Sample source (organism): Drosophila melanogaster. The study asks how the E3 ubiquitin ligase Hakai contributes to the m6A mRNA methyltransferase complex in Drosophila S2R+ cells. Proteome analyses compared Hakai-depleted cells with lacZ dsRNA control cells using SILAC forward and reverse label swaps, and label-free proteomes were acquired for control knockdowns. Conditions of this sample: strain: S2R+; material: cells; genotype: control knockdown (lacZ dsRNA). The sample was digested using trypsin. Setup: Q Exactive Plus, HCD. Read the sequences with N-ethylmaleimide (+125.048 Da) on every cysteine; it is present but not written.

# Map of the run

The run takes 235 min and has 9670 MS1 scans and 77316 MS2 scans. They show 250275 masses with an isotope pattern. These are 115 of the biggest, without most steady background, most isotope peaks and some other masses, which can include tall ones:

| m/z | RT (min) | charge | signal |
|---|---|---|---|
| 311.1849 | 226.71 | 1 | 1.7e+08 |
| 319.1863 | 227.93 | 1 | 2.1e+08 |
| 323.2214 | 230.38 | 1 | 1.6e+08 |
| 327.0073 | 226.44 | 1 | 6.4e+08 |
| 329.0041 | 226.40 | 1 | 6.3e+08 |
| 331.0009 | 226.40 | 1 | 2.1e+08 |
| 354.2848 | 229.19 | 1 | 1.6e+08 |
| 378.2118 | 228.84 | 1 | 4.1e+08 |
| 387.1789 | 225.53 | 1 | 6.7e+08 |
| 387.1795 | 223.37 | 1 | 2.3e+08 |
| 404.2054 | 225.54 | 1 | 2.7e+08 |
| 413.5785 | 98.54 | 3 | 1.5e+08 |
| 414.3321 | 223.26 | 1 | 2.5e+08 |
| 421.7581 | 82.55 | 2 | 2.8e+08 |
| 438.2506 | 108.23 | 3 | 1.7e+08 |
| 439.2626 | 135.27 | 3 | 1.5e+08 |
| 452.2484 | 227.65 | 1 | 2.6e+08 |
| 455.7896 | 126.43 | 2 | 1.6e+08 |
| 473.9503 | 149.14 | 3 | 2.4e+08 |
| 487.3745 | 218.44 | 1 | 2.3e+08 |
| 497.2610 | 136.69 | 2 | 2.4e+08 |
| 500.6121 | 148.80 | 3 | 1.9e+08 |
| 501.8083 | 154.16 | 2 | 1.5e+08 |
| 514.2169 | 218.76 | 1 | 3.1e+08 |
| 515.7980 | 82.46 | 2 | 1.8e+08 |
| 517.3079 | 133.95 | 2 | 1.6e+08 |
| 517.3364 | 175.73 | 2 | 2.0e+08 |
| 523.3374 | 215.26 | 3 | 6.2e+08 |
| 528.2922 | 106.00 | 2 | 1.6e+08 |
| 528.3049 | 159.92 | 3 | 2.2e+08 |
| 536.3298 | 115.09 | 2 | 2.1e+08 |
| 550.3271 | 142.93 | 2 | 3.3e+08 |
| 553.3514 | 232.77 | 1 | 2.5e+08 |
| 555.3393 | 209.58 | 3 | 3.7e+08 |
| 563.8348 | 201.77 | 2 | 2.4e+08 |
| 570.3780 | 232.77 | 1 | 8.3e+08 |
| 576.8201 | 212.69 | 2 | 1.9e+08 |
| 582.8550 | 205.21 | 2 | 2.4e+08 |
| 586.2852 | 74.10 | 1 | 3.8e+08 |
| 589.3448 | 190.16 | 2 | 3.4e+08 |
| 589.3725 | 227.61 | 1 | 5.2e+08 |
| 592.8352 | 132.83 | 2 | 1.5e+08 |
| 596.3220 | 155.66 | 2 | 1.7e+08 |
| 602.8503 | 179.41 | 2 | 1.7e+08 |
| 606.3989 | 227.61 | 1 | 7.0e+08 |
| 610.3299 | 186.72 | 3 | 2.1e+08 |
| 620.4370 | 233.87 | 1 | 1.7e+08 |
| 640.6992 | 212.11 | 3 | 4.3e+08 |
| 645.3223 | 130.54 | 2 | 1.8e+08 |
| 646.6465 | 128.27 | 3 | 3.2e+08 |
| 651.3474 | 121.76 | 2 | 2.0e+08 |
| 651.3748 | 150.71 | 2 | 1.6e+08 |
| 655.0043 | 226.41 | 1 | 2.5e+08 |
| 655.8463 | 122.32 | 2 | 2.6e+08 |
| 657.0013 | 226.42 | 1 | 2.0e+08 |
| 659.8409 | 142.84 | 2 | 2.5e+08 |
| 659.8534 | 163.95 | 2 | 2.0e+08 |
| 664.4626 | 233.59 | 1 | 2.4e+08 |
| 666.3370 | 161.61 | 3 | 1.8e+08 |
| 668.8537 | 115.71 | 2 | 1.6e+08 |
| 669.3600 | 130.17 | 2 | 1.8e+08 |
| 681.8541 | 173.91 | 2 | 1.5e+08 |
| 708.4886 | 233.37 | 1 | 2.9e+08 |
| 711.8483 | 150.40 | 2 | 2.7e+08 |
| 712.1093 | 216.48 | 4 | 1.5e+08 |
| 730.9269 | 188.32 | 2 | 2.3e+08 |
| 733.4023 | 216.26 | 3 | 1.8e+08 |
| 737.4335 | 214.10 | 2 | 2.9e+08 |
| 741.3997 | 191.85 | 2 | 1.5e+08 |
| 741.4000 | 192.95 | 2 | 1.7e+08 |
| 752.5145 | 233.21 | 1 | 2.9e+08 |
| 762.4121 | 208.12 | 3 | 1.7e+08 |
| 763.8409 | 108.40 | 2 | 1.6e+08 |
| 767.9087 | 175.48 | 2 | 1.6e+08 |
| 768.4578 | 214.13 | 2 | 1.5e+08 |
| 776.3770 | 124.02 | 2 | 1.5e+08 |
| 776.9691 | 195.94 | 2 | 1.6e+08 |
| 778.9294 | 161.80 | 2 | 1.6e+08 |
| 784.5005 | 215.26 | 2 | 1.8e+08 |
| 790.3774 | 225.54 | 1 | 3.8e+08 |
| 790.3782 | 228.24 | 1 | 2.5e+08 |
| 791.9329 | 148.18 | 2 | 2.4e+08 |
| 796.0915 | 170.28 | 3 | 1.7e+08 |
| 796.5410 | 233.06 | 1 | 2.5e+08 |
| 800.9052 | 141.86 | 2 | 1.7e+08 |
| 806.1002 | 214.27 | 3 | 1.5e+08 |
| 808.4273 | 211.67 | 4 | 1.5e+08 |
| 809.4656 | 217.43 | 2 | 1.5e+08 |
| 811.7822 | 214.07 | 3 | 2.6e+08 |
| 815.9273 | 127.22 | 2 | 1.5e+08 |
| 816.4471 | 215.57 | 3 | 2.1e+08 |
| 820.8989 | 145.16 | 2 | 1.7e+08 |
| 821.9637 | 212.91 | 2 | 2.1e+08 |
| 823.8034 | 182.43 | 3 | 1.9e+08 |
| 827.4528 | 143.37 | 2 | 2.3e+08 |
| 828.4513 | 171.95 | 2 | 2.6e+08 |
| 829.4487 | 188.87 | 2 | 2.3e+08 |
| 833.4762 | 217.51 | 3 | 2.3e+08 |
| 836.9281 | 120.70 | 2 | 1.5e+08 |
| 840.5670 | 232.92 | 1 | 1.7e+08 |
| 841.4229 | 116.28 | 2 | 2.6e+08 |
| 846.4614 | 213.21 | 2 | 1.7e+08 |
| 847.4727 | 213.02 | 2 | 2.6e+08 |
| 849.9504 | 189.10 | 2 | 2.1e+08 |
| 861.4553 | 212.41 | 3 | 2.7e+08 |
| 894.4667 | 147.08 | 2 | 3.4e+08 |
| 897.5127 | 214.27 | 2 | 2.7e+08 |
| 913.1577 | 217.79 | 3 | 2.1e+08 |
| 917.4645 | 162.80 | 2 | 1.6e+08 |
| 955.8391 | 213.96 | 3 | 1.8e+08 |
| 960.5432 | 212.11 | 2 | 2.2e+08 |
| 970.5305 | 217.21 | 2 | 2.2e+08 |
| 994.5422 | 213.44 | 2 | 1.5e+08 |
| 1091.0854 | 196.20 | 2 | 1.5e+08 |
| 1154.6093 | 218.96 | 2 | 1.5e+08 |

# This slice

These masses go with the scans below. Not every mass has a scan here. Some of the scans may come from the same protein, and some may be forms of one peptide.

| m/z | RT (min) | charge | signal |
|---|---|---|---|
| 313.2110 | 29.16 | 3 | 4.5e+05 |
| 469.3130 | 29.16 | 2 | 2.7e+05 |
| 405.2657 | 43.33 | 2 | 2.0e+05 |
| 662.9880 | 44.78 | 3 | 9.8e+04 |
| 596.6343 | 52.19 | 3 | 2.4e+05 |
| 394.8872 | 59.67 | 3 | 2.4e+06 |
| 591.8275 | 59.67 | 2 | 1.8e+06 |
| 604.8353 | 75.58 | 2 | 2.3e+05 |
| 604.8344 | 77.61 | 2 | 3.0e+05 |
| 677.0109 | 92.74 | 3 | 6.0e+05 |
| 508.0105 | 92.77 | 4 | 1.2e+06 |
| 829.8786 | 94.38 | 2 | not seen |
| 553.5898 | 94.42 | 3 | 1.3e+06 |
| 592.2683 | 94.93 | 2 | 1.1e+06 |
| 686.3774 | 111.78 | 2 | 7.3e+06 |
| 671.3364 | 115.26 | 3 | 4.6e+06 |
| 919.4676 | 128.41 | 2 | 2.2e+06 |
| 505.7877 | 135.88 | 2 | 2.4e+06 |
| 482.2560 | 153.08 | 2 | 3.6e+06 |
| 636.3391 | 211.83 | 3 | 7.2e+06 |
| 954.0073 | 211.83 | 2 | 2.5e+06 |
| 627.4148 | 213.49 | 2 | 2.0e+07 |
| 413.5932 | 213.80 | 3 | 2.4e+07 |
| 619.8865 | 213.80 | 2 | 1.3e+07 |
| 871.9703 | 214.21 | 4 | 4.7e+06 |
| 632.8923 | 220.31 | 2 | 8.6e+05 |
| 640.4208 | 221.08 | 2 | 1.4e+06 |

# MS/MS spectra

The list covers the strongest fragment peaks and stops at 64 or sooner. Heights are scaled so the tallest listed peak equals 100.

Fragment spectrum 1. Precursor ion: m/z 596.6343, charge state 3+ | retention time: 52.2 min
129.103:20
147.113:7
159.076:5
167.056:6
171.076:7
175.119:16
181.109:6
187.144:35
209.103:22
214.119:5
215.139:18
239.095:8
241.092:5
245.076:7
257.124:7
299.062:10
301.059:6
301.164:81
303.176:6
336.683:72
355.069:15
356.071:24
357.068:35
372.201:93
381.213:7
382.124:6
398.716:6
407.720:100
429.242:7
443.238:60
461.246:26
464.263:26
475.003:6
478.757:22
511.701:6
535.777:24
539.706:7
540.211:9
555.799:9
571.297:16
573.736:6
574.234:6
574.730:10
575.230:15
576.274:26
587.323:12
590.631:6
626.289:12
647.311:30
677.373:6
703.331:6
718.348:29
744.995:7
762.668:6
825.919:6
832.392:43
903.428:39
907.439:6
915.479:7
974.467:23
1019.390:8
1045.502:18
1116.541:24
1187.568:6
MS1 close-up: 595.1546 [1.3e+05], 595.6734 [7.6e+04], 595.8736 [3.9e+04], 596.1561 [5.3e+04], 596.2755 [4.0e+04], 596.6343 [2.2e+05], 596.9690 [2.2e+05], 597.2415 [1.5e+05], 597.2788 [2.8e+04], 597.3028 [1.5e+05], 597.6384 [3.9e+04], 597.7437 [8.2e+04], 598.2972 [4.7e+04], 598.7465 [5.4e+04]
Assignment: HAALAHAAAAANAADSAQR
Certainty: confident
Other possibilities: none found
Marked peaks: int(SA) = 159.076, y1 = 175.119, a2 = 181.109, b2 = 209.103, int(AAA) = 214.119, int(AAN) = 257.124, b6^2 = 301.164, y2 = 303.176, b7^2 = 336.683, b8^2 = 372.201, b9-H2O^2 = 398.716, b9^2 = 407.720, b10^2 = 443.238, y4 = 461.246, b5 = 464.263, b11^2 = 478.757, b12^2 = 535.777, b13^2 = 571.297, y5 = 576.274, precursor-H2O^3 = 590.631, y6 = 647.311, y7 = 718.348, y18^2 = 825.919, y8 = 832.392, y9 = 903.428, y10 = 974.467, y11 = 1045.502, y12 = 1116.541, y13 = 1187.568

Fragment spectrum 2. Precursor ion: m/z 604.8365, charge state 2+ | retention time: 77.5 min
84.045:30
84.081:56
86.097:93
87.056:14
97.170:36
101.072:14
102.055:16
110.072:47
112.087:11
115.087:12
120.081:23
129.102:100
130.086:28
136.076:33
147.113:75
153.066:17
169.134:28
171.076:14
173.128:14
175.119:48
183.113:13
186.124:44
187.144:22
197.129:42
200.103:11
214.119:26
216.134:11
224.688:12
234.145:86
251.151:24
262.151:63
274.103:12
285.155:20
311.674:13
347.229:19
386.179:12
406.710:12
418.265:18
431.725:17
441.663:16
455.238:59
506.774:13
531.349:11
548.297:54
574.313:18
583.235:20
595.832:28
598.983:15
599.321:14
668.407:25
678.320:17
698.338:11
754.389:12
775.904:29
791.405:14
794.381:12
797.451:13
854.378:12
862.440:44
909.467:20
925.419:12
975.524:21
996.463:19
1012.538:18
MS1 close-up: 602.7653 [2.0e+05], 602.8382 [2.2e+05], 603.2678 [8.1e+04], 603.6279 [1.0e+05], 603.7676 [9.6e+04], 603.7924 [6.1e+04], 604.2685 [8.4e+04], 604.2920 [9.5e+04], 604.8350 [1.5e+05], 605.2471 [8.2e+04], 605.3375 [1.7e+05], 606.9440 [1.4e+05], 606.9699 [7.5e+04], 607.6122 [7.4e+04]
Assignment: no confident match

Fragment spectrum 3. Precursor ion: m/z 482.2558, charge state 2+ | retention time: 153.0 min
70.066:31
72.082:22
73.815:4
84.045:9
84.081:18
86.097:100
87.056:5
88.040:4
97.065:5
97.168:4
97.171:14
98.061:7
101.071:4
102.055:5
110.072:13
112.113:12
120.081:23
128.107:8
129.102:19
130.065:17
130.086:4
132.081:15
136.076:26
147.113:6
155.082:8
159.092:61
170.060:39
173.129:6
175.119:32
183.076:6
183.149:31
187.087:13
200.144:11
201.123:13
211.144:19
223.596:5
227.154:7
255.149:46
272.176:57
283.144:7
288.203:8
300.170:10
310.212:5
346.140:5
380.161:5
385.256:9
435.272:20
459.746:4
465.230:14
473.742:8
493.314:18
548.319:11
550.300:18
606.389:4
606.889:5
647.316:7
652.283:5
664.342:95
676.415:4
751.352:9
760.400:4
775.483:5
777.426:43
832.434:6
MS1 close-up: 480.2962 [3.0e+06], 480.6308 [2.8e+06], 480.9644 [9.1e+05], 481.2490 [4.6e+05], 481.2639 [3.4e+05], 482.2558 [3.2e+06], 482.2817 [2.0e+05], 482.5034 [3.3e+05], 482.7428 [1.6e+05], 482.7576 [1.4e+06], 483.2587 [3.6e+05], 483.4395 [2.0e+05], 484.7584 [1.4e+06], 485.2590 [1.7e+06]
Assignment: WLNDFIR
Certainty: confident
Other possibilities: none found
Marked peaks: imm L/I = 86.097, imm N = 87.056, imm D = 88.040, imm F = 120.081, imm W = 159.092, y1 = 175.119, a2 = 272.176, y2 = 288.203, b2 = 300.170, y3 = 435.272, precursor-NH3^2 = 473.742, y4 = 550.300, y5-NH3 = 647.316, y5 = 664.342, y6-NH3 = 760.400, y6 = 777.426

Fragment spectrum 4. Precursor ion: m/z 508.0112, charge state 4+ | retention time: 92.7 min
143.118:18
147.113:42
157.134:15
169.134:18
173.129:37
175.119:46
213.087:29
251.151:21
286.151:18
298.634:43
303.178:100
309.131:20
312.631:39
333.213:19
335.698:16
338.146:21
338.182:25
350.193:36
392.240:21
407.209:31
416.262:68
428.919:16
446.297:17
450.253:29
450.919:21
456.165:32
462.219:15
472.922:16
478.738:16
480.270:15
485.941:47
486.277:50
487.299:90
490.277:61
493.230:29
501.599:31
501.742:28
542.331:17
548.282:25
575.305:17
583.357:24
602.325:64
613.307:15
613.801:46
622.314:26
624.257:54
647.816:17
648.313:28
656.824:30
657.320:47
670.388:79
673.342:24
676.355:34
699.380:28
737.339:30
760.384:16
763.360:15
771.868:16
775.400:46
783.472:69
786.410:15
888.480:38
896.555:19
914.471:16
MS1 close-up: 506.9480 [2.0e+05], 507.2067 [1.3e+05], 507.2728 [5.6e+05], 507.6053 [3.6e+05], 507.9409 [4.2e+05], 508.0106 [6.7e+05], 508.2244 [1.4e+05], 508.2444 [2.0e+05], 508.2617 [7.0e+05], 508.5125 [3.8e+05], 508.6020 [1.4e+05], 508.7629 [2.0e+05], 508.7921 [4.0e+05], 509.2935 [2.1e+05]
Assignment: QLHDGLSNHLQSPDALQR
Certainty: confident
Other possibilities: none found
Marked peaks: y1 = 175.119, y2-NH3 = 286.151, y2 = 303.178, y6^2 = 350.193, y3 = 416.262, y4 = 487.299, b9-NH3^2 = 493.230, b9^2 = 501.742, y5 = 602.325, b11-H2O^2 = 613.307, b11-NH3^2 = 613.801, b11^2 = 622.314, b12-H2O^2 = 656.824, b12-NH3^2 = 657.320, y6 = 699.380, b14-NH3^2 = 763.360, b14^2 = 771.868, y7 = 786.410, y8 = 914.471

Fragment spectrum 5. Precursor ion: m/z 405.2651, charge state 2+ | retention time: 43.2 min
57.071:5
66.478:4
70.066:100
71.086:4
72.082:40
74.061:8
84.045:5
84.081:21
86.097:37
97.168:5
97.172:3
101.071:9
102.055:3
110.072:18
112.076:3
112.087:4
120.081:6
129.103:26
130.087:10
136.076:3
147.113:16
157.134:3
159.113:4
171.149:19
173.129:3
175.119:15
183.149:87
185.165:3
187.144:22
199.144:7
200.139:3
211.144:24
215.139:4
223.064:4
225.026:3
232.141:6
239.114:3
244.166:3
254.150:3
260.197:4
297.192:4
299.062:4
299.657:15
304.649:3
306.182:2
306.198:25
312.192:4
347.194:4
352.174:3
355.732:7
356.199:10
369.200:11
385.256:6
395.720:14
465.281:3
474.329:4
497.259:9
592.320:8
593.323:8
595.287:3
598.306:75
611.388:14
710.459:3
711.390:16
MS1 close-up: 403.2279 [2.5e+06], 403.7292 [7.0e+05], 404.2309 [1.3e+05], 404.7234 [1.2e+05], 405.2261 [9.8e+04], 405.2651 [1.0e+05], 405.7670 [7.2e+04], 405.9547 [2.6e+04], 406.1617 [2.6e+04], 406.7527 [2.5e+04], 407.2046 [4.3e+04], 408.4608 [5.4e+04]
Assignment: VVHTILK
Certainty: confident
Other possibilities: none found
Marked peaks: imm V = 72.082, imm T = 74.061, imm K-NH3 = 84.081, imm L/I = 86.097, imm H = 110.072, y1-H2O = 129.103, y1-NH3 = 130.087, y1 = 147.113, a2 = 171.149, b2 = 199.144, y2 = 260.197, y5-H2O^2 = 297.192, y5^2 = 306.198, y6^2 = 355.732, int(HTIL) = 465.281, y4 = 474.329, y5 = 611.388, y6 = 710.459

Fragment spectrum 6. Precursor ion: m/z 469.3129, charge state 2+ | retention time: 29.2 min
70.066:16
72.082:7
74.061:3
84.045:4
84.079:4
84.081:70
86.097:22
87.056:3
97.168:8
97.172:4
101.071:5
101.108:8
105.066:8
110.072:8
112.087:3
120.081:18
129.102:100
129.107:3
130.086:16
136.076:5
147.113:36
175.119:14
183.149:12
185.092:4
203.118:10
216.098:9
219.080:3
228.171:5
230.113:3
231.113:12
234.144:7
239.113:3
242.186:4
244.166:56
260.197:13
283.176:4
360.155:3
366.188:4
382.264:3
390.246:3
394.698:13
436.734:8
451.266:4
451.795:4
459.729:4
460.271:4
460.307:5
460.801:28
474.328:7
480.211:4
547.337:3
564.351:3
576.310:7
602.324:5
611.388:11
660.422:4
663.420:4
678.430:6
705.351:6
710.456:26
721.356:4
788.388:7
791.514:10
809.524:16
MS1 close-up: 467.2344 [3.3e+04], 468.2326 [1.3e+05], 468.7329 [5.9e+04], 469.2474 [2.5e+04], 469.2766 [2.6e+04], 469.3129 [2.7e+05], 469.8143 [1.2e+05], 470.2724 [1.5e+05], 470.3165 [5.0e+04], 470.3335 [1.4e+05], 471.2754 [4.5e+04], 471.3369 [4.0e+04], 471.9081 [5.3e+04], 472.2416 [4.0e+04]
Relative to scan 5, the neutral mass is about 128.10 Da heavier. The peaks in common include that scan's y1, y2, y4, y5 and y6.
Assignment: KVVHTILK
Certainty: confident
Other possibilities: none found
Marked peaks: imm V = 72.082, imm T = 74.061, imm K-NH3 = 84.081, imm L/I = 86.097, a1 = 101.108, imm H = 110.072, y1-H2O = 129.102, y1-NH3 = 130.086, y1 = 147.113, b2 = 228.171, y2-H2O = 242.186, y2 = 260.197, b5^2 = 283.176, int(VHTI) = 451.266, precursor-H2O^2 = 460.307, precursor-NH3^2 = 460.801, y4 = 474.328, b5-H2O = 547.337, y5 = 611.388, b6-H2O = 660.422, b6 = 678.430, y6 = 710.456, b7 = 791.514, y7 = 809.524

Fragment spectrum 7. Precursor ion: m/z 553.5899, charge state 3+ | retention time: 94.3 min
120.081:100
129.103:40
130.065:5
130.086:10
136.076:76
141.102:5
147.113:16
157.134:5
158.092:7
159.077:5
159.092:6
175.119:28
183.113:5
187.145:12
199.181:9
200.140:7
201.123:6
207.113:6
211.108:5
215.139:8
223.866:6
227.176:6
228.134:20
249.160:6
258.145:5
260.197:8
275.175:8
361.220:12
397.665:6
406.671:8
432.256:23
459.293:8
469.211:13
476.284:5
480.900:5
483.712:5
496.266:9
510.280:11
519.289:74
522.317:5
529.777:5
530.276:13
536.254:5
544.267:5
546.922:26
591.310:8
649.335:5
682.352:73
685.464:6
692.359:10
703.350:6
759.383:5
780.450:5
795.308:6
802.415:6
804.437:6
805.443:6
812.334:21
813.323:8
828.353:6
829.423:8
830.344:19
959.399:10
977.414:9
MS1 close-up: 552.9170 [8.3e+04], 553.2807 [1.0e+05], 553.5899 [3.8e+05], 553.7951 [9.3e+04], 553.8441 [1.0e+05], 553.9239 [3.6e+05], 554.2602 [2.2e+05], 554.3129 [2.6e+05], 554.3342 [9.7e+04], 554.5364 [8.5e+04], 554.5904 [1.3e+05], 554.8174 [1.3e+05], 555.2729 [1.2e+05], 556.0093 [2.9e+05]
Assignment: QFHTDNSFYSASVR
Certainty: fairly confident
Other possibilities: none found
Marked peaks: imm F = 120.081, imm Y = 136.076, y1-NH3 = 158.092, int(SA) = 159.077, y1 = 175.119, int(ASV) = 258.145, y3 = 361.220, b7-H2O^2 = 406.671, y4 = 432.256, int(FYSA) = 469.211, y5 = 519.289, y6 = 682.352, b7-H2O = 812.334, b7-NH3 = 813.323, y7 = 829.423, b7 = 830.344, b8-H2O = 959.399, b8 = 977.414
Probable second peptide in the scan: M(ox)FQLLPSKK, charge 2, m/z 554.31; its peaks: y1 = 147.113, y4 = 459.293, b4 = 536.254, b5 = 649.335, y6 = 685.464

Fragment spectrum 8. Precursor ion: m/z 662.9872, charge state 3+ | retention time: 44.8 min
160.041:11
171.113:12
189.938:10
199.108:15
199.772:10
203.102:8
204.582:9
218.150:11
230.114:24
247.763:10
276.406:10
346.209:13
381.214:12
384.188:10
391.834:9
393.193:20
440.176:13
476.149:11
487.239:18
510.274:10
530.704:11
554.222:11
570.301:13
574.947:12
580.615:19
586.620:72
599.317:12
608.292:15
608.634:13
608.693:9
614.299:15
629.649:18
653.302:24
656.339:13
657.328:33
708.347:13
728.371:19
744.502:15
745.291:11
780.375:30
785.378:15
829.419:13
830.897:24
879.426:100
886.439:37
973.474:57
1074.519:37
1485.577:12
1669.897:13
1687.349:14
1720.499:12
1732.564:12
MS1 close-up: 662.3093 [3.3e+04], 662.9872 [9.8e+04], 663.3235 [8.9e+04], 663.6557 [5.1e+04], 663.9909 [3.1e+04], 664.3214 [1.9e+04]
Assignment: GATPTGSGGNITSGTASSHAAGK
Certainty: confident
Other possibilities: none found
Marked peaks: int(TP-CO) = 171.113, int(TP) = 199.108, b3 = 230.114, y4 = 346.209, y11^2 = 487.239, y6 = 570.301, y20^3 = 586.620, y7 = 657.328, y16^2 = 708.347, y8 = 728.371, y18^2 = 780.375, y9 = 829.419, y19^2 = 830.897, y20^2 = 879.426, y10 = 886.439, y11 = 973.474, y12 = 1074.519

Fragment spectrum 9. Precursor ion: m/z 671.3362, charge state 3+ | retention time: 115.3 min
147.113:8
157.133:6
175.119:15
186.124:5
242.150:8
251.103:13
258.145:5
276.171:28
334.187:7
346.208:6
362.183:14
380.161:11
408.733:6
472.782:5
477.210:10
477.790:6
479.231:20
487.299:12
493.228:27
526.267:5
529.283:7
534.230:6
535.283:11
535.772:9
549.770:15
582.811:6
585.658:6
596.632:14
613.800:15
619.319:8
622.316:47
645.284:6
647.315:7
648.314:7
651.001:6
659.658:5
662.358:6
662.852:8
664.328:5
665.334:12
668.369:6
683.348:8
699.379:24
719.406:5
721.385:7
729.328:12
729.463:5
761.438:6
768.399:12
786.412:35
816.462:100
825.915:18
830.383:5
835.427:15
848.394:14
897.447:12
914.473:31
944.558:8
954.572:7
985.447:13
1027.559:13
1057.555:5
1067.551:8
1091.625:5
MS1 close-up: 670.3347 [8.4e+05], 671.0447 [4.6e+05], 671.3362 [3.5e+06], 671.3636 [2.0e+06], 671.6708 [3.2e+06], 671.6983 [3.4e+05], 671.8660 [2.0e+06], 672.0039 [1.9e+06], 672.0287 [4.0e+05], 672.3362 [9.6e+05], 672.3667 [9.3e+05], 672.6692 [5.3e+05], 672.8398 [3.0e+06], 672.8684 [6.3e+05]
Relative to scan 4, this peptide measures about 17.03 Da lighter. The peaks in common include that scan's y1, y4, y6, y7 and y8. Moved by the same mass, divided by the ion's charge: that scan's b9^2 to 493.228, b11^2 to 613.800.
Assignment: (pyro)-QLHDGLSNHLQSPDALQR
Certainty: confident
Other possibilities: none found
Marked peaks: y1 = 175.119, int(LQ) = 242.150, int(GLS) = 258.145, a3 = 334.187, b3 = 362.183, b4 = 477.210, y4 = 487.299, b9^2 = 493.228, b5 = 534.230, b10^2 = 549.770, y10^2 = 582.811, y16^3 = 596.632, b11^2 = 613.800, a6 = 619.319, b6 = 647.315, b12-H2O^2 = 648.314, precursor-H2O^3 = 665.334, y12^2 = 683.348, y6 = 699.379, y14^2 = 768.399, y7 = 786.412, y15^2 = 825.915, b8-H2O = 830.383, b8 = 848.394, y8-NH3 = 897.447, y8 = 914.473, b9 = 985.447, y9 = 1027.559

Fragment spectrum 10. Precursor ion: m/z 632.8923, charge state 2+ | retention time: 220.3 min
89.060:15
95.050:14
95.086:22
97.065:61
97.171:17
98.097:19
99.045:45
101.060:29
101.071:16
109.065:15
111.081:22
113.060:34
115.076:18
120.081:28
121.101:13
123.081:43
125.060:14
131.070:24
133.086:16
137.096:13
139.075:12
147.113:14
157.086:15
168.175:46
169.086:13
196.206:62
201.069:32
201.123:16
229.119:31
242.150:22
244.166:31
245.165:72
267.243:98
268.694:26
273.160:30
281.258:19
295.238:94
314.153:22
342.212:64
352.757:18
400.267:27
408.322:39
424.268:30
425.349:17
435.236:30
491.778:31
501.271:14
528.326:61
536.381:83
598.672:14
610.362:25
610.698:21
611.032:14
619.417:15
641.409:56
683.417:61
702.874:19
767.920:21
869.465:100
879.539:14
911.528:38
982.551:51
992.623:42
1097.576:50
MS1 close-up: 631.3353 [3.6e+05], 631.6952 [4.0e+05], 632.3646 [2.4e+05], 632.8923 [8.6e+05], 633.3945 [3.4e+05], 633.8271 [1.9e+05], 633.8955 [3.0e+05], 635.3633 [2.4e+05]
Assignment: unidentified

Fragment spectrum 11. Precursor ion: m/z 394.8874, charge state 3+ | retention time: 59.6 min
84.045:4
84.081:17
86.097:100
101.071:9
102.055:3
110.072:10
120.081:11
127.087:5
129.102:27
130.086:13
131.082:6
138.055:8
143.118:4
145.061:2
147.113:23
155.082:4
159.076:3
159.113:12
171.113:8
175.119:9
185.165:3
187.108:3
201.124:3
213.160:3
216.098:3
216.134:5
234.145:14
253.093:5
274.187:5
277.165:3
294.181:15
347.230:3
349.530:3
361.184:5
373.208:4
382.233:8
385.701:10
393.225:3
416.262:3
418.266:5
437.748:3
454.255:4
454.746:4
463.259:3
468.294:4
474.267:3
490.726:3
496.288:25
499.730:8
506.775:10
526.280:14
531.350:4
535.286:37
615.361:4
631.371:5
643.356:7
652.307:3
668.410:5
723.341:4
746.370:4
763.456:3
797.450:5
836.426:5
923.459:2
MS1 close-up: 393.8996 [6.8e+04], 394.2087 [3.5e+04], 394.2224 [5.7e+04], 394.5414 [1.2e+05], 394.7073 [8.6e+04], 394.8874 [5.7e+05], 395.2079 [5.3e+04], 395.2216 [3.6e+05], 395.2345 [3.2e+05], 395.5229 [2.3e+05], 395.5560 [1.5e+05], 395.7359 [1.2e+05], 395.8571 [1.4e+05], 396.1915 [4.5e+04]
Assignment: LGSQEHLAISK
Certainty: confident
Other possibilities: none found
Marked peaks: imm E-H2O = 84.045, imm K-NH3 = 84.081, imm L/I = 86.097, imm Q = 101.071, imm E = 102.055, imm H = 110.072, y1-H2O = 129.102, y1-NH3 = 130.086, a2 = 143.118, int(GS) = 145.061, y1 = 147.113, b2 = 171.113, y4-NH3^2 = 201.124, int(SQ) = 216.098, y2-H2O = 216.134, y2 = 234.145, y3 = 347.230, y4 = 418.266, y8-H2O^2 = 454.255, y8-NH3^2 = 454.746, y8^2 = 463.259, y9^2 = 506.775, y10-H2O^2 = 526.280, y5 = 531.350, y10^2 = 535.286, b6 = 652.307, y6 = 668.410, y7 = 797.450, b8 = 836.426

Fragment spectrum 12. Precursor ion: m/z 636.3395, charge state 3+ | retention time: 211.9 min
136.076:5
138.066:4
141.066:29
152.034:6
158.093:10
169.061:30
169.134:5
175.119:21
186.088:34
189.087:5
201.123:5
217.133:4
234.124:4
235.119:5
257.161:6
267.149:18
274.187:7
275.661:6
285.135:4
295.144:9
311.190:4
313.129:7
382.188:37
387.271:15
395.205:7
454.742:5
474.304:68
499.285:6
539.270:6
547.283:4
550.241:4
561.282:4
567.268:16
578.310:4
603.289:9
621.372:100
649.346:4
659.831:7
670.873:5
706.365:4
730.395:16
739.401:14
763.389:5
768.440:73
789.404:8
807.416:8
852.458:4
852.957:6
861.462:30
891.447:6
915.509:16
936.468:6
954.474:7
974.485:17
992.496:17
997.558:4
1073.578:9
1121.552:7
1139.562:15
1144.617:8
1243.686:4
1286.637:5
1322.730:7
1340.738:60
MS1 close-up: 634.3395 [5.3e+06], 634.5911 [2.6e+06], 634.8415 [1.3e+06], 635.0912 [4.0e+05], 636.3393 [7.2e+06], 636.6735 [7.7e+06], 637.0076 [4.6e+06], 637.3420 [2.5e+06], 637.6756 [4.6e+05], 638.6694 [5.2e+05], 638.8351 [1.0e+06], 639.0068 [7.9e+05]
Assignment: ANPFHPVAGTFFFSLVR
Certainty: confident
Other possibilities: none found
Marked peaks: a2 = 158.093, b2-NH3 = 169.061, y1 = 175.119, b2 = 186.088, int(SL) = 201.123, int(HP) = 235.119, y2-NH3 = 257.161, int(FF-CO) = 267.149, y2 = 274.187, int(FH) = 285.135, int(FF) = 295.144, y5^2 = 311.190, int(PFH) = 382.188, y3 = 387.271, y4 = 474.304, a5 = 539.270, b5-NH3 = 550.241, b11-H2O^2 = 561.282, b5 = 567.268, int(PFHPV) = 578.310, y5 = 621.372, int(PFHPVA) = 649.346, y12^2 = 670.873, y13-H2O^2 = 730.395, y13^2 = 739.401, b7 = 763.389, y6 = 768.440, y15-H2O^2 = 852.458, y15-NH3^2 = 852.957, y15^2 = 861.462, b9 = 891.447, y7 = 915.509, b10-H2O = 974.485, b10 = 992.496, y9 = 1073.578, b11-H2O = 1121.552, b11 = 1139.562, y10 = 1144.617, y11 = 1243.686, b12 = 1286.637, y12-H2O = 1322.730, y12 = 1340.738

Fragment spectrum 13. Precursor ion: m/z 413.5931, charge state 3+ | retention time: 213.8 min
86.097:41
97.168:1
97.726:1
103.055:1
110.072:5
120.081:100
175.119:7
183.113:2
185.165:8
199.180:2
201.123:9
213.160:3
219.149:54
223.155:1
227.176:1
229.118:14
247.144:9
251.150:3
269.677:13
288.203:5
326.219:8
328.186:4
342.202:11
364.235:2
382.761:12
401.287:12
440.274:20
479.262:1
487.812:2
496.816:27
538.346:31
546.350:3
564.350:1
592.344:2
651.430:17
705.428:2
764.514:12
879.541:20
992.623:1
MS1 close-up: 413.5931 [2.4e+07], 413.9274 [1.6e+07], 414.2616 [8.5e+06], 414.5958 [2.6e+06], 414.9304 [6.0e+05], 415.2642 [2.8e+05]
Assignment: FVIDLLHLLR
Certainty: confident
Other possibilities: none found
Marked peaks: imm L/I = 86.097, imm H = 110.072, imm F = 120.081, y1 = 175.119, int(VI-CO) = 185.165, int(LL-CO) = 199.180, int(ID-CO) = 201.123, int(VI) = 213.160, a2 = 219.149, int(LH-CO) = 223.155, int(LL) = 227.176, int(ID) = 229.118, b2 = 247.144, int(LH) = 251.150, y4^2 = 269.677, y2 = 288.203, y5^2 = 326.219, int(VID) = 328.186, int(IDL) = 342.202, int(LLH) = 364.235, y6^2 = 382.761, y3 = 401.287, y7^2 = 440.274, int(DLLH) = 479.262, y8-H2O^2 = 487.812, y8^2 = 496.816, y4 = 538.346, y9^2 = 546.350, y5 = 651.430, y6 = 764.514, y7 = 879.541, y8 = 992.623

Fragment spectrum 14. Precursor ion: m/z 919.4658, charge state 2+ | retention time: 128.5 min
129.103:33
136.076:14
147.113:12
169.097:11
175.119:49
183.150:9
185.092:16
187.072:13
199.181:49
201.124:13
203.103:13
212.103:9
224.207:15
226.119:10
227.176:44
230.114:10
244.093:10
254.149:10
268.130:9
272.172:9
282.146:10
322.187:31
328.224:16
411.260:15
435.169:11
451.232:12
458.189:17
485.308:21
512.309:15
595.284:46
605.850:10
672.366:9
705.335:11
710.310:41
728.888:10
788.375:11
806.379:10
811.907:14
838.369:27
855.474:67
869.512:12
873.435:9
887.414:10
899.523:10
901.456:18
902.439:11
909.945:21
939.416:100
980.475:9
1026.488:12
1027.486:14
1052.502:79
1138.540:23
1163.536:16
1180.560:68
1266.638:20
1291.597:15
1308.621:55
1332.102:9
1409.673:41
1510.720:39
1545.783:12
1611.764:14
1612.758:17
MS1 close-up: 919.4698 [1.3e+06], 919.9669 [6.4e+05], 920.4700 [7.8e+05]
Assignment: LLTTTQQLTQDGSEFR
Certainty: confident
Other possibilities: none found
Marked peaks: y1 = 175.119, int(TT-H2O) = 185.092, a2 = 199.181, int(TT) = 203.103, int(TQ-H2O) = 212.103, b2 = 227.176, int(TQ) = 230.114, int(QD) = 244.093, y2 = 322.187, b3 = 328.224, b4-H2O = 411.260, y3 = 451.232, b5-H2O = 512.309, y5 = 595.284, y12^2 = 705.335, y6 = 710.310, y14^2 = 806.379, y7 = 838.369, b8 = 899.523, y8 = 939.416, y9 = 1052.502, y10-NH3 = 1163.536, y10 = 1180.560, y11-NH3 = 1291.597, y11 = 1308.621, y12 = 1409.673, y13 = 1510.720, y14 = 1611.764, y14 M+1 = 1612.758

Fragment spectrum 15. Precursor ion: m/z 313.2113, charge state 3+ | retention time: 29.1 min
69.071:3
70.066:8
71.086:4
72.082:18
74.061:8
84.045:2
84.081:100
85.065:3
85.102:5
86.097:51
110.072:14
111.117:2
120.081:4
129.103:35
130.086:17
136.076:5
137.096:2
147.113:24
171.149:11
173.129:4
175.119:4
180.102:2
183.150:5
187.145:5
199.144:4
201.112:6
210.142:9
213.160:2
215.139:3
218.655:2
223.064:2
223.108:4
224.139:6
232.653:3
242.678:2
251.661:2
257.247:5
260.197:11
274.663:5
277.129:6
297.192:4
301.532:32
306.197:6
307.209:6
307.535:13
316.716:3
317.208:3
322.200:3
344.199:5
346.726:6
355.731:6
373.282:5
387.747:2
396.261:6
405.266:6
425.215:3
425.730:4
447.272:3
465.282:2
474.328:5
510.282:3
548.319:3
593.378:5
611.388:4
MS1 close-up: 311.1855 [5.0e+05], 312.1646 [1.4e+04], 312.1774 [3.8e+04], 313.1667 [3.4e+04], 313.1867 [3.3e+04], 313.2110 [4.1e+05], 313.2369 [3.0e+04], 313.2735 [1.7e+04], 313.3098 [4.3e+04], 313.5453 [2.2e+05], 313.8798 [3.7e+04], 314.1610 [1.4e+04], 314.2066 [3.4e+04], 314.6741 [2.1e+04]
Same neutral mass as scan 6, at another charge and at about the same time. Recurring here: scan 6's y1, y2, y4 and y5.
Assignment: KVVHTILK
Certainty: confident
Other possibilities: none found
Marked peaks: imm V = 72.082, y1^2 = 74.061, imm K-NH3 = 84.081, imm L/I = 86.097, imm H = 110.072, y1-H2O = 129.103, y1-NH3 = 130.086, y1 = 147.113, int(VV-CO) = 171.149, y3^2 = 187.145, int(VV) = 199.144, int(TI) = 215.139, b4-NH3^2 = 224.139, b4^2 = 232.653, y2 = 260.197, b5-NH3^2 = 274.663, y5-H2O^2 = 297.192, y5^2 = 306.197, precursor-H2O^3 = 307.209, precursor-NH3^3 = 307.535, y6-H2O^2 = 346.726, y6^2 = 355.731, y3 = 373.282, b7-NH3^2 = 387.747, b7^2 = 396.261, y7^2 = 405.266, b4-NH3 = 447.272, int(HTIL) = 465.282, y4 = 474.328, b5-NH3 = 548.319, y5-H2O = 593.378, y5 = 611.388

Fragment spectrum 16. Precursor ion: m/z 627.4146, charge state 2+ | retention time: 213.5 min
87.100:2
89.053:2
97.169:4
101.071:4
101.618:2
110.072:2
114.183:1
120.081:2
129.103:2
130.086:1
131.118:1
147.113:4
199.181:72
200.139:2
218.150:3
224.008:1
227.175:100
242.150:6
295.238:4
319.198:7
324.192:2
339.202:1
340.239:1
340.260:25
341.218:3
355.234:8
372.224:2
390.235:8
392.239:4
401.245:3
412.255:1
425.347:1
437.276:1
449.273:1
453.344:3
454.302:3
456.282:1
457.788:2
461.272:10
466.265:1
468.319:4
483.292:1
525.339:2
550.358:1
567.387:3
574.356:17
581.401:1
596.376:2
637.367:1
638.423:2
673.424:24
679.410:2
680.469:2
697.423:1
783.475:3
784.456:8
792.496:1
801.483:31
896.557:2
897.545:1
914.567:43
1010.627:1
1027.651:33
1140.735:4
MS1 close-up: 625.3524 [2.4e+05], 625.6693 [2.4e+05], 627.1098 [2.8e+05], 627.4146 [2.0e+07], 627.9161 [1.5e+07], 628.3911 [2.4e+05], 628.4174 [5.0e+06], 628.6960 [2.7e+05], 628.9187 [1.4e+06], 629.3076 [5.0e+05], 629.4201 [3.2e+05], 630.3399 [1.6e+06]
Assignment: ILILQVLAATAK
Certainty: confident
Other possibilities: none found
Marked peaks: imm Q = 101.071, y1-H2O = 129.103, y1-NH3 = 130.086, y1 = 147.113, a2 = 199.181, y2-H2O = 200.139, y2 = 218.150, b2 = 227.175, int(LQ) = 242.150, y3 = 319.198, b3 = 340.260, int(LQV) = 341.218, int(ILQ) = 355.234, y4-H2O = 372.224, y4 = 390.235, y8-H2O^2 = 392.239, y8^2 = 401.245, int(QVLA) = 412.255, a4 = 425.347, y9-NH3^2 = 449.273, b4 = 453.344, int(ILQV) = 454.302, y9^2 = 457.788, y5 = 461.272, int(LILQ) = 468.319, y6 = 574.356, b5 = 581.401, y7 = 673.424, b6 = 680.469, y8-H2O = 783.475, y8-NH3 = 784.456, y8 = 801.483, y9-H2O = 896.557, y9-NH3 = 897.545, y9 = 914.567, y10-NH3 = 1010.627, y10 = 1027.651, y11 = 1140.735

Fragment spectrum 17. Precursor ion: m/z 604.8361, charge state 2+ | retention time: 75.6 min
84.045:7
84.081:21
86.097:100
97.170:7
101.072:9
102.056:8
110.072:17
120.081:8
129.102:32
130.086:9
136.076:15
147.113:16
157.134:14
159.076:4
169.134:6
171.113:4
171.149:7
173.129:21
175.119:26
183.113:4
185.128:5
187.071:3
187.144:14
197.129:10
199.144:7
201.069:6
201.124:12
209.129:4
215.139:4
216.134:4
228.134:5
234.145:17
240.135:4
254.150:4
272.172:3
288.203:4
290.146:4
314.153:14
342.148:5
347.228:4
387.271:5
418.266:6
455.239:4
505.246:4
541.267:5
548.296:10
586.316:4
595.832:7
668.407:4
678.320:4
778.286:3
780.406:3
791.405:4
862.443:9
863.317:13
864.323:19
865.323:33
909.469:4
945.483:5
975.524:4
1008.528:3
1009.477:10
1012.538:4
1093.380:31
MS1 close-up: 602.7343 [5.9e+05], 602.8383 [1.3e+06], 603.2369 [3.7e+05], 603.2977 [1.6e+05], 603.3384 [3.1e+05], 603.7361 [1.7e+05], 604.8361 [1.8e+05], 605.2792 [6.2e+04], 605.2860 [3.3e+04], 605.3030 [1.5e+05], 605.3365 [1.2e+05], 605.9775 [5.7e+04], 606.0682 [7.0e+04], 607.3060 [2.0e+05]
Against scan 11, the neutral mass is about 26.02 Da heavier. Shared peaks include that scan's y1, y2, y3, y4 and y6. Shifted by that mass: scan 11's b2 to 197.129, b6 to 678.320, b8 to 862.443.
Assignment: (+26)-LGSQEHLAISK
Certainty: leaning
Other possibilities: none found
Marked peaks: imm E-H2O = 84.045, imm K-NH3 = 84.081, imm L/I = 86.097, imm Q = 101.072, imm E = 102.056, imm H = 110.072, y1-H2O = 129.102, y1-NH3 = 130.086, y1 = 147.113, a2 = 169.134, b2 = 197.129, y2-H2O = 216.134, y2 = 234.145, y3 = 347.228, y4 = 418.266, b5 = 541.267, precursor-H2O^2 = 595.832, y6 = 668.407, b6 = 678.320, b7 = 791.405, b8 = 862.443, b9 = 975.524, y9 = 1012.538

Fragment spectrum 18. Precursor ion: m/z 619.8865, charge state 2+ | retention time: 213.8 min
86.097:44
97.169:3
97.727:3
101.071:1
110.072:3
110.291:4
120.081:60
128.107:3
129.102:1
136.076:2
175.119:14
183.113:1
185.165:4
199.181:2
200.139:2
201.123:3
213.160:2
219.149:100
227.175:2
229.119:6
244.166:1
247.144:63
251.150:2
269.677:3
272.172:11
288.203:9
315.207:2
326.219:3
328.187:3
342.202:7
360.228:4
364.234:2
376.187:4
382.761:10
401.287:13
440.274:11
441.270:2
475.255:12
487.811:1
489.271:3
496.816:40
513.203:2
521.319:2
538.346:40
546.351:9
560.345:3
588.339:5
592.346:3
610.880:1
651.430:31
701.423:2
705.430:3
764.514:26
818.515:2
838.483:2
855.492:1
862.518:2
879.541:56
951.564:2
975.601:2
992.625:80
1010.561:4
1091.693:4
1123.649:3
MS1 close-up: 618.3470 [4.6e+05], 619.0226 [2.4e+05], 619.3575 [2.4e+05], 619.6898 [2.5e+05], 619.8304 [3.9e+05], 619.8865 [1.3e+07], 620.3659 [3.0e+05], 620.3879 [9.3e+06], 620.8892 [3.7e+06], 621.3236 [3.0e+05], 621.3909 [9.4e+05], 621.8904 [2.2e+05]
Same neutral mass as scan 13, at another charge and at about the same time. The peaks in common include scan 13's y5^2, y6, y6^2, y7, y7^2, y8, y8^2 and y9^2.
Assignment: FVIDLLHLLR
Certainty: confident
Other possibilities: none found
Marked peaks: imm L/I = 86.097, imm H = 110.072, imm F = 120.081, y1 = 175.119, int(VI-CO) = 185.165, int(LL-CO) = 199.181, int(ID-CO) = 201.123, int(VI) = 213.160, a2 = 219.149, int(LL) = 227.175, int(ID) = 229.119, b2 = 247.144, int(LH) = 251.150, y2 = 288.203, y5^2 = 326.219, int(VID) = 328.187, int(IDL) = 342.202, b3 = 360.228, int(LLH) = 364.234, y6^2 = 382.761, y3 = 401.287, y7^2 = 440.274, int(VIDL) = 441.270, b4 = 475.255, y8-H2O^2 = 487.811, y8^2 = 496.816, y4-NH3 = 521.319, y4 = 538.346, y9^2 = 546.351, a5 = 560.345, b5 = 588.339, precursor-H2O^2 = 610.880, y5 = 651.430, b6 = 701.423, y6 = 764.514, b7 = 838.483, y7-NH3 = 862.518, y7 = 879.541, b8 = 951.564, y8-NH3 = 975.601, y8 = 992.625, y9 = 1091.693

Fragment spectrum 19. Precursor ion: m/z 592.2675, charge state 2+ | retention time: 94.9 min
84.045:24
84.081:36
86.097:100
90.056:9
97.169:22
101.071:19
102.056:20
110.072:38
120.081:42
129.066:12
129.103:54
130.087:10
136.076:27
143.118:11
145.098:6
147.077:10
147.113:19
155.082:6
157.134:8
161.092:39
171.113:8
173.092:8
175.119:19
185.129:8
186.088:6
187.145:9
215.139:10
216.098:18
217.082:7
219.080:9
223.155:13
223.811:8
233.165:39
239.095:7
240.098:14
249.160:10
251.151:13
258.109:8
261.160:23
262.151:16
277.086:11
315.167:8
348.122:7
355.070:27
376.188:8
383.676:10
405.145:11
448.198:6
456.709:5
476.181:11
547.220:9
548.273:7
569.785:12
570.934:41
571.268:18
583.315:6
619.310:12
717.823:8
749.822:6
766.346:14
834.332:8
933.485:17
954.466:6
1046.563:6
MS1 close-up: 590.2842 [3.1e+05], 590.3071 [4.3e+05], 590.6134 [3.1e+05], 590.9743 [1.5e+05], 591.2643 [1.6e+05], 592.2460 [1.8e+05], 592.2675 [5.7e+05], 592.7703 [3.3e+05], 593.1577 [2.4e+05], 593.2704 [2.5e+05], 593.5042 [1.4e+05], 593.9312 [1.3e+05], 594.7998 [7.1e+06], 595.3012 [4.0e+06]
Assignment: LFDTAAM(ox)EQAA
Certainty: confident
Other possibilities: none found
Marked peaks: imm E-H2O = 84.045, imm L/I = 86.097, y1 = 90.056, imm Q = 101.071, imm E = 102.056, imm F = 120.081, y2 = 161.092, a2 = 233.165, b2 = 261.160, int(AM(ox)E) = 348.122, b3 = 376.188, int(M(ox)EQ) = 405.145, int(AM(ox)EQ) = 476.181, y5-H2O = 547.220, b5 = 548.273, b6 = 619.310, b7 = 766.346

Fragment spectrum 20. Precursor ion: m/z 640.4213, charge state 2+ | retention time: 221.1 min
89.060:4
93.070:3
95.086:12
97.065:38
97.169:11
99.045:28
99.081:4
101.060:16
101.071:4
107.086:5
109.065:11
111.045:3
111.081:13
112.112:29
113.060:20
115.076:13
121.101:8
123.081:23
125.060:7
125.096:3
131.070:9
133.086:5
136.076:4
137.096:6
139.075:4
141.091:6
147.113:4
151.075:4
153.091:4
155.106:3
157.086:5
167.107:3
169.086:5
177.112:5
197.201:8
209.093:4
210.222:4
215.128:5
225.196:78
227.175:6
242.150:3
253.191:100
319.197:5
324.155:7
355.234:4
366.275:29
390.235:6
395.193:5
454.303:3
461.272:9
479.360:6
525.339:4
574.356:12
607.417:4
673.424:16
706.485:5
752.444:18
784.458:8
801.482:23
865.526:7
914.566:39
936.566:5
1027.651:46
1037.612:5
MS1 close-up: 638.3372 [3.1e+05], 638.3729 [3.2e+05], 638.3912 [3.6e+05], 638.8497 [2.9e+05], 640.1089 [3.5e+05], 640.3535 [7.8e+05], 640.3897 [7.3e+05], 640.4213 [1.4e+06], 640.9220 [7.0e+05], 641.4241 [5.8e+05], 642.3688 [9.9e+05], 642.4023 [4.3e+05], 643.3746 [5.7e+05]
Relative to scan 16, this peptide measures about 26.01 Da heavier. Shared peaks include scan 16's y3, y4, y5, y6, y7, y8, y9 and y10. Shifted by that mass: scan 16's b2 to 253.191, b3 to 366.275, b4 to 479.360, b5 to 607.417, b6 to 706.485.
Assignment: (+26)-ILILQVLAATAK
Certainty: fairly confident
Other possibilities: none found
Marked peaks: imm Q = 101.071, a1 = 112.112, y1 = 147.113, a2 = 225.196, int(LI) = 227.175, int(LQ) = 242.150, b2 = 253.191, y3 = 319.197, int(ILQ) = 355.234, b3 = 366.275, y4 = 390.235, int(ILQV) = 454.303, y5 = 461.272, b4 = 479.360, y6 = 574.356, b5 = 607.417, y7 = 673.424, b6 = 706.485, y8-NH3 = 784.458, y8 = 801.482, y9 = 914.566, y10 = 1027.651

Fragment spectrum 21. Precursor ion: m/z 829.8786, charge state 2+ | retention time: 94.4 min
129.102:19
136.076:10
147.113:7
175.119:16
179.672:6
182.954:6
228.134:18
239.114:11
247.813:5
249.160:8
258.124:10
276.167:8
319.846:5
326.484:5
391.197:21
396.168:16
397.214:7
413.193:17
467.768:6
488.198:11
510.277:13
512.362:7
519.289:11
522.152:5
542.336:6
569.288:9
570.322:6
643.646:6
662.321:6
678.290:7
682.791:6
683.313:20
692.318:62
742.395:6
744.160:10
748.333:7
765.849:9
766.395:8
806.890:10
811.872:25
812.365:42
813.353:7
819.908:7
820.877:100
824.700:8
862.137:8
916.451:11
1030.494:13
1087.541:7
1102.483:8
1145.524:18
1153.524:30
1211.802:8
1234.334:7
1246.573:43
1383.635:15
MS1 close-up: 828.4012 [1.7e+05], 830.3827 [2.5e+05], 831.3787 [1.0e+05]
Assignment: QFHTDNSFYSASVR
Certainty: confident
Other possibilities: none found
Marked peaks: imm Y = 136.076, y1 = 175.119, int(HT) = 239.114, b2-H2O = 258.124, b3-NH3 = 396.168, b3 = 413.193, y5 = 519.289, y12-H2O^2 = 683.313, y12^2 = 692.318, y13^2 = 765.849, precursor-H2O^2 = 820.877, y8 = 916.451, y9 = 1030.494, y10 = 1145.524, y11 = 1246.573, y12 = 1383.635

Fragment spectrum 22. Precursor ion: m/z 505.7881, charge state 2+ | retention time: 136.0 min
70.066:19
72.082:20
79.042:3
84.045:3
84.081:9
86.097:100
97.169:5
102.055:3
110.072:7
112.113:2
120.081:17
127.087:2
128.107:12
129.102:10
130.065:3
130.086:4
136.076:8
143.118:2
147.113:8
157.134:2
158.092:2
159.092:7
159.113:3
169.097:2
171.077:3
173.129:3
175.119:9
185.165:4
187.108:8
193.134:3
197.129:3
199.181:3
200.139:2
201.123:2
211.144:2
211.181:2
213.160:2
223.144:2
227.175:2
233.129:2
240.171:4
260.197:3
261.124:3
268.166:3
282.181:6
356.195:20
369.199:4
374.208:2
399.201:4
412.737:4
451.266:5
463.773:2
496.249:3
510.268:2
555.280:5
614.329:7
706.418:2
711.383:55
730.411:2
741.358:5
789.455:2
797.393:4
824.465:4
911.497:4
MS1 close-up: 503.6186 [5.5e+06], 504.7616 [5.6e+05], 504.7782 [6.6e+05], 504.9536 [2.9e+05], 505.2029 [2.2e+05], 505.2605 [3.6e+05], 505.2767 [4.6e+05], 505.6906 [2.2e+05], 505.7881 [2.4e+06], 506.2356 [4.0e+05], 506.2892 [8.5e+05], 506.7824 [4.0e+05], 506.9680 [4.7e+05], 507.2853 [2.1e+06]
Assignment: VSIPYIYR
Certainty: confident
Other possibilities: none found
Marked peaks: imm P = 70.066, imm V = 72.082, imm L/I = 86.097, imm Y = 136.076, y1-NH3 = 158.092, a2 = 159.113, b2-H2O = 169.097, int(SI-CO) = 173.129, y1 = 175.119, b2 = 187.108, int(SI) = 201.123, int(IP) = 211.144, int(PY-CO) = 233.129, int(PY) = 261.124, b3-H2O = 282.181, y5^2 = 356.195, int(IPY) = 374.208, y6^2 = 412.737, y3 = 451.266, y4 = 614.329, y5 = 711.383, y6 = 824.465, y7 = 911.497

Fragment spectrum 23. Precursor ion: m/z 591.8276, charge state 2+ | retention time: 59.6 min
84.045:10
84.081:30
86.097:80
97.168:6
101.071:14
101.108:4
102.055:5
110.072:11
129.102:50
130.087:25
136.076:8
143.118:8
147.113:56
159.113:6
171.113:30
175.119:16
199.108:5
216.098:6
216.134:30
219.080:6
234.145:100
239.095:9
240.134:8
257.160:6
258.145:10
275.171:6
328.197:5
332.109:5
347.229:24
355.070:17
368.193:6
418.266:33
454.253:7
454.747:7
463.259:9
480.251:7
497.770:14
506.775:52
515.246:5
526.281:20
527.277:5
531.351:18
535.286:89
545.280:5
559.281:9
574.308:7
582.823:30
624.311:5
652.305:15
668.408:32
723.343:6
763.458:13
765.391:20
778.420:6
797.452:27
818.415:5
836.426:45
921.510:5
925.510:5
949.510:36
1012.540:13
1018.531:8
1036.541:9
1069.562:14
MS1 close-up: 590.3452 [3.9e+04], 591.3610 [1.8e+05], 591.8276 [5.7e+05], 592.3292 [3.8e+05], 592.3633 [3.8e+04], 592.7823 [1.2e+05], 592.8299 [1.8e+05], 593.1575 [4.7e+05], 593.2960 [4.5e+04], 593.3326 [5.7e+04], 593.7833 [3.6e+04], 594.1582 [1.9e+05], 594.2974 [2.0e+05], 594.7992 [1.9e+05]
The same neutral mass as scan 11, at another charge and at about the same time. Shared peaks include that scan's y3, y4, y5, y6, y7, y8^2, y9^2 and y10^2.
Assignment: LGSQEHLAISK
Certainty: confident
Other possibilities: none found
Marked peaks: imm E-H2O = 84.045, imm K-NH3 = 84.081, imm L/I = 86.097, imm Q = 101.071, imm K = 101.108, imm E = 102.055, imm H = 110.072, y1-H2O = 129.102, y1-NH3 = 130.087, a2 = 143.118, y1 = 147.113, b2 = 171.113, int(SQ) = 216.098, y2-H2O = 216.134, y2 = 234.145, b3-H2O = 240.134, b3 = 258.145, y3 = 347.229, b4-H2O = 368.193, y4 = 418.266, y8-H2O^2 = 454.253, y8-NH3^2 = 454.747, y8^2 = 463.259, y9-H2O^2 = 497.770, y9^2 = 506.775, b5 = 515.246, y10-H2O^2 = 526.281, y5 = 531.351, y10^2 = 535.286, precursor-H2O^2 = 582.823, a6 = 624.311, b6 = 652.305, y6 = 668.408, b7 = 765.391, y7 = 797.452, b8-H2O = 818.415, b8 = 836.426, a9 = 921.510, y8 = 925.510, b9 = 949.510, y9 = 1012.540, b10-H2O = 1018.531, b10 = 1036.541, y10 = 1069.562

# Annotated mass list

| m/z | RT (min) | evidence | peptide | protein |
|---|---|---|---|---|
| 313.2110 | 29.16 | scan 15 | KVVHTILK | lqfR |
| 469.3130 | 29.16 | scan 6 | KVVHTILK | lqfR |
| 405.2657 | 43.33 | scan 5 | VVHTILK | lqfR |
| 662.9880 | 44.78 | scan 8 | GATPTGSGGNITSGTASSHAAGK | Uncharacterized protein, isoform I (M9PGK3) |
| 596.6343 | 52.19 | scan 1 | HAALAHAAAAANAADSAQR | Uncharacterized protein, isoform I (M9PGK3) |
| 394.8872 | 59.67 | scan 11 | LGSQEHLAISK | lqfR |
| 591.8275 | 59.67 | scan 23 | LGSQEHLAISK | lqfR |
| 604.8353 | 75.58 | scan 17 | (+26)-LGSQEHLAISK (uncertain) | lqfR, if the peptide is right |
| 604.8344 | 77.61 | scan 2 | no label | - |
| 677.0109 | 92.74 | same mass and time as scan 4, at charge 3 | QLHDGLSNHLQSPDALQR | lqfR |
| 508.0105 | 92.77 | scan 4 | QLHDGLSNHLQSPDALQR | lqfR |
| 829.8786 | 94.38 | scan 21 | QFHTDNSFYSASVR | lqfR |
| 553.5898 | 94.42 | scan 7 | QFHTDNSFYSASVR | lqfR |
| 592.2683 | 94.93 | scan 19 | LFDTAAM(ox)EQAA | lqfR |
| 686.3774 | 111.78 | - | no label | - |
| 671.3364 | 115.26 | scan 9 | (pyro)-QLHDGLSNHLQSPDALQR | lqfR |
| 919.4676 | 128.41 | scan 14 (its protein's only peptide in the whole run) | LLTTTQQLTQDGSEFR | Sodium/hydrogen exchanger (B5RIF8) (rests on one peptide) |
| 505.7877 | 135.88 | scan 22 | VSIPYIYR | Uncharacterized protein, isoform I (M9PGK3) |
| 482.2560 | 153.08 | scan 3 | WLNDFIR | lqfR |
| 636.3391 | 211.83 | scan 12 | ANPFHPVAGTFFFSLVR | lqfR |
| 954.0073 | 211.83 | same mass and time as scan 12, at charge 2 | ANPFHPVAGTFFFSLVR | lqfR |
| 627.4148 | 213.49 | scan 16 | ILILQVLAATAK | lqfR |
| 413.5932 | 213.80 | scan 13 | FVIDLLHLLR | lqfR |
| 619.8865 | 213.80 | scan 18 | FVIDLLHLLR | lqfR |
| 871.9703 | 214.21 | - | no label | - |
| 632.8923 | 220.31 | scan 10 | no label | - |
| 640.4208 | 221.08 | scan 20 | (+26)-ILILQVLAATAK | lqfR |

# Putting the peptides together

- Scans 1, 8 and 22: 3 peptides of Uncharacterized protein, isoform I (Dmel\CG43736, M9PGK3). These scans cover residues 161-168, 779-801 and 1221-1239 of its 1367 residues.
- Scans 3, 4, 5, 6, 7, 9, 11, 12, 13, 15, 16, 18, 19, 20, 21 and 23: 10 peptides of Liquid facets-Related, isoform D (lqfR, Q8IN05). These scans cover residues 786-793, 883-893, 915-932, 1074-1083, 1160-1185, 1257-1273, 1373-1379 and 1405-1415 of its 1415 residues. Scan 17 may belong here too.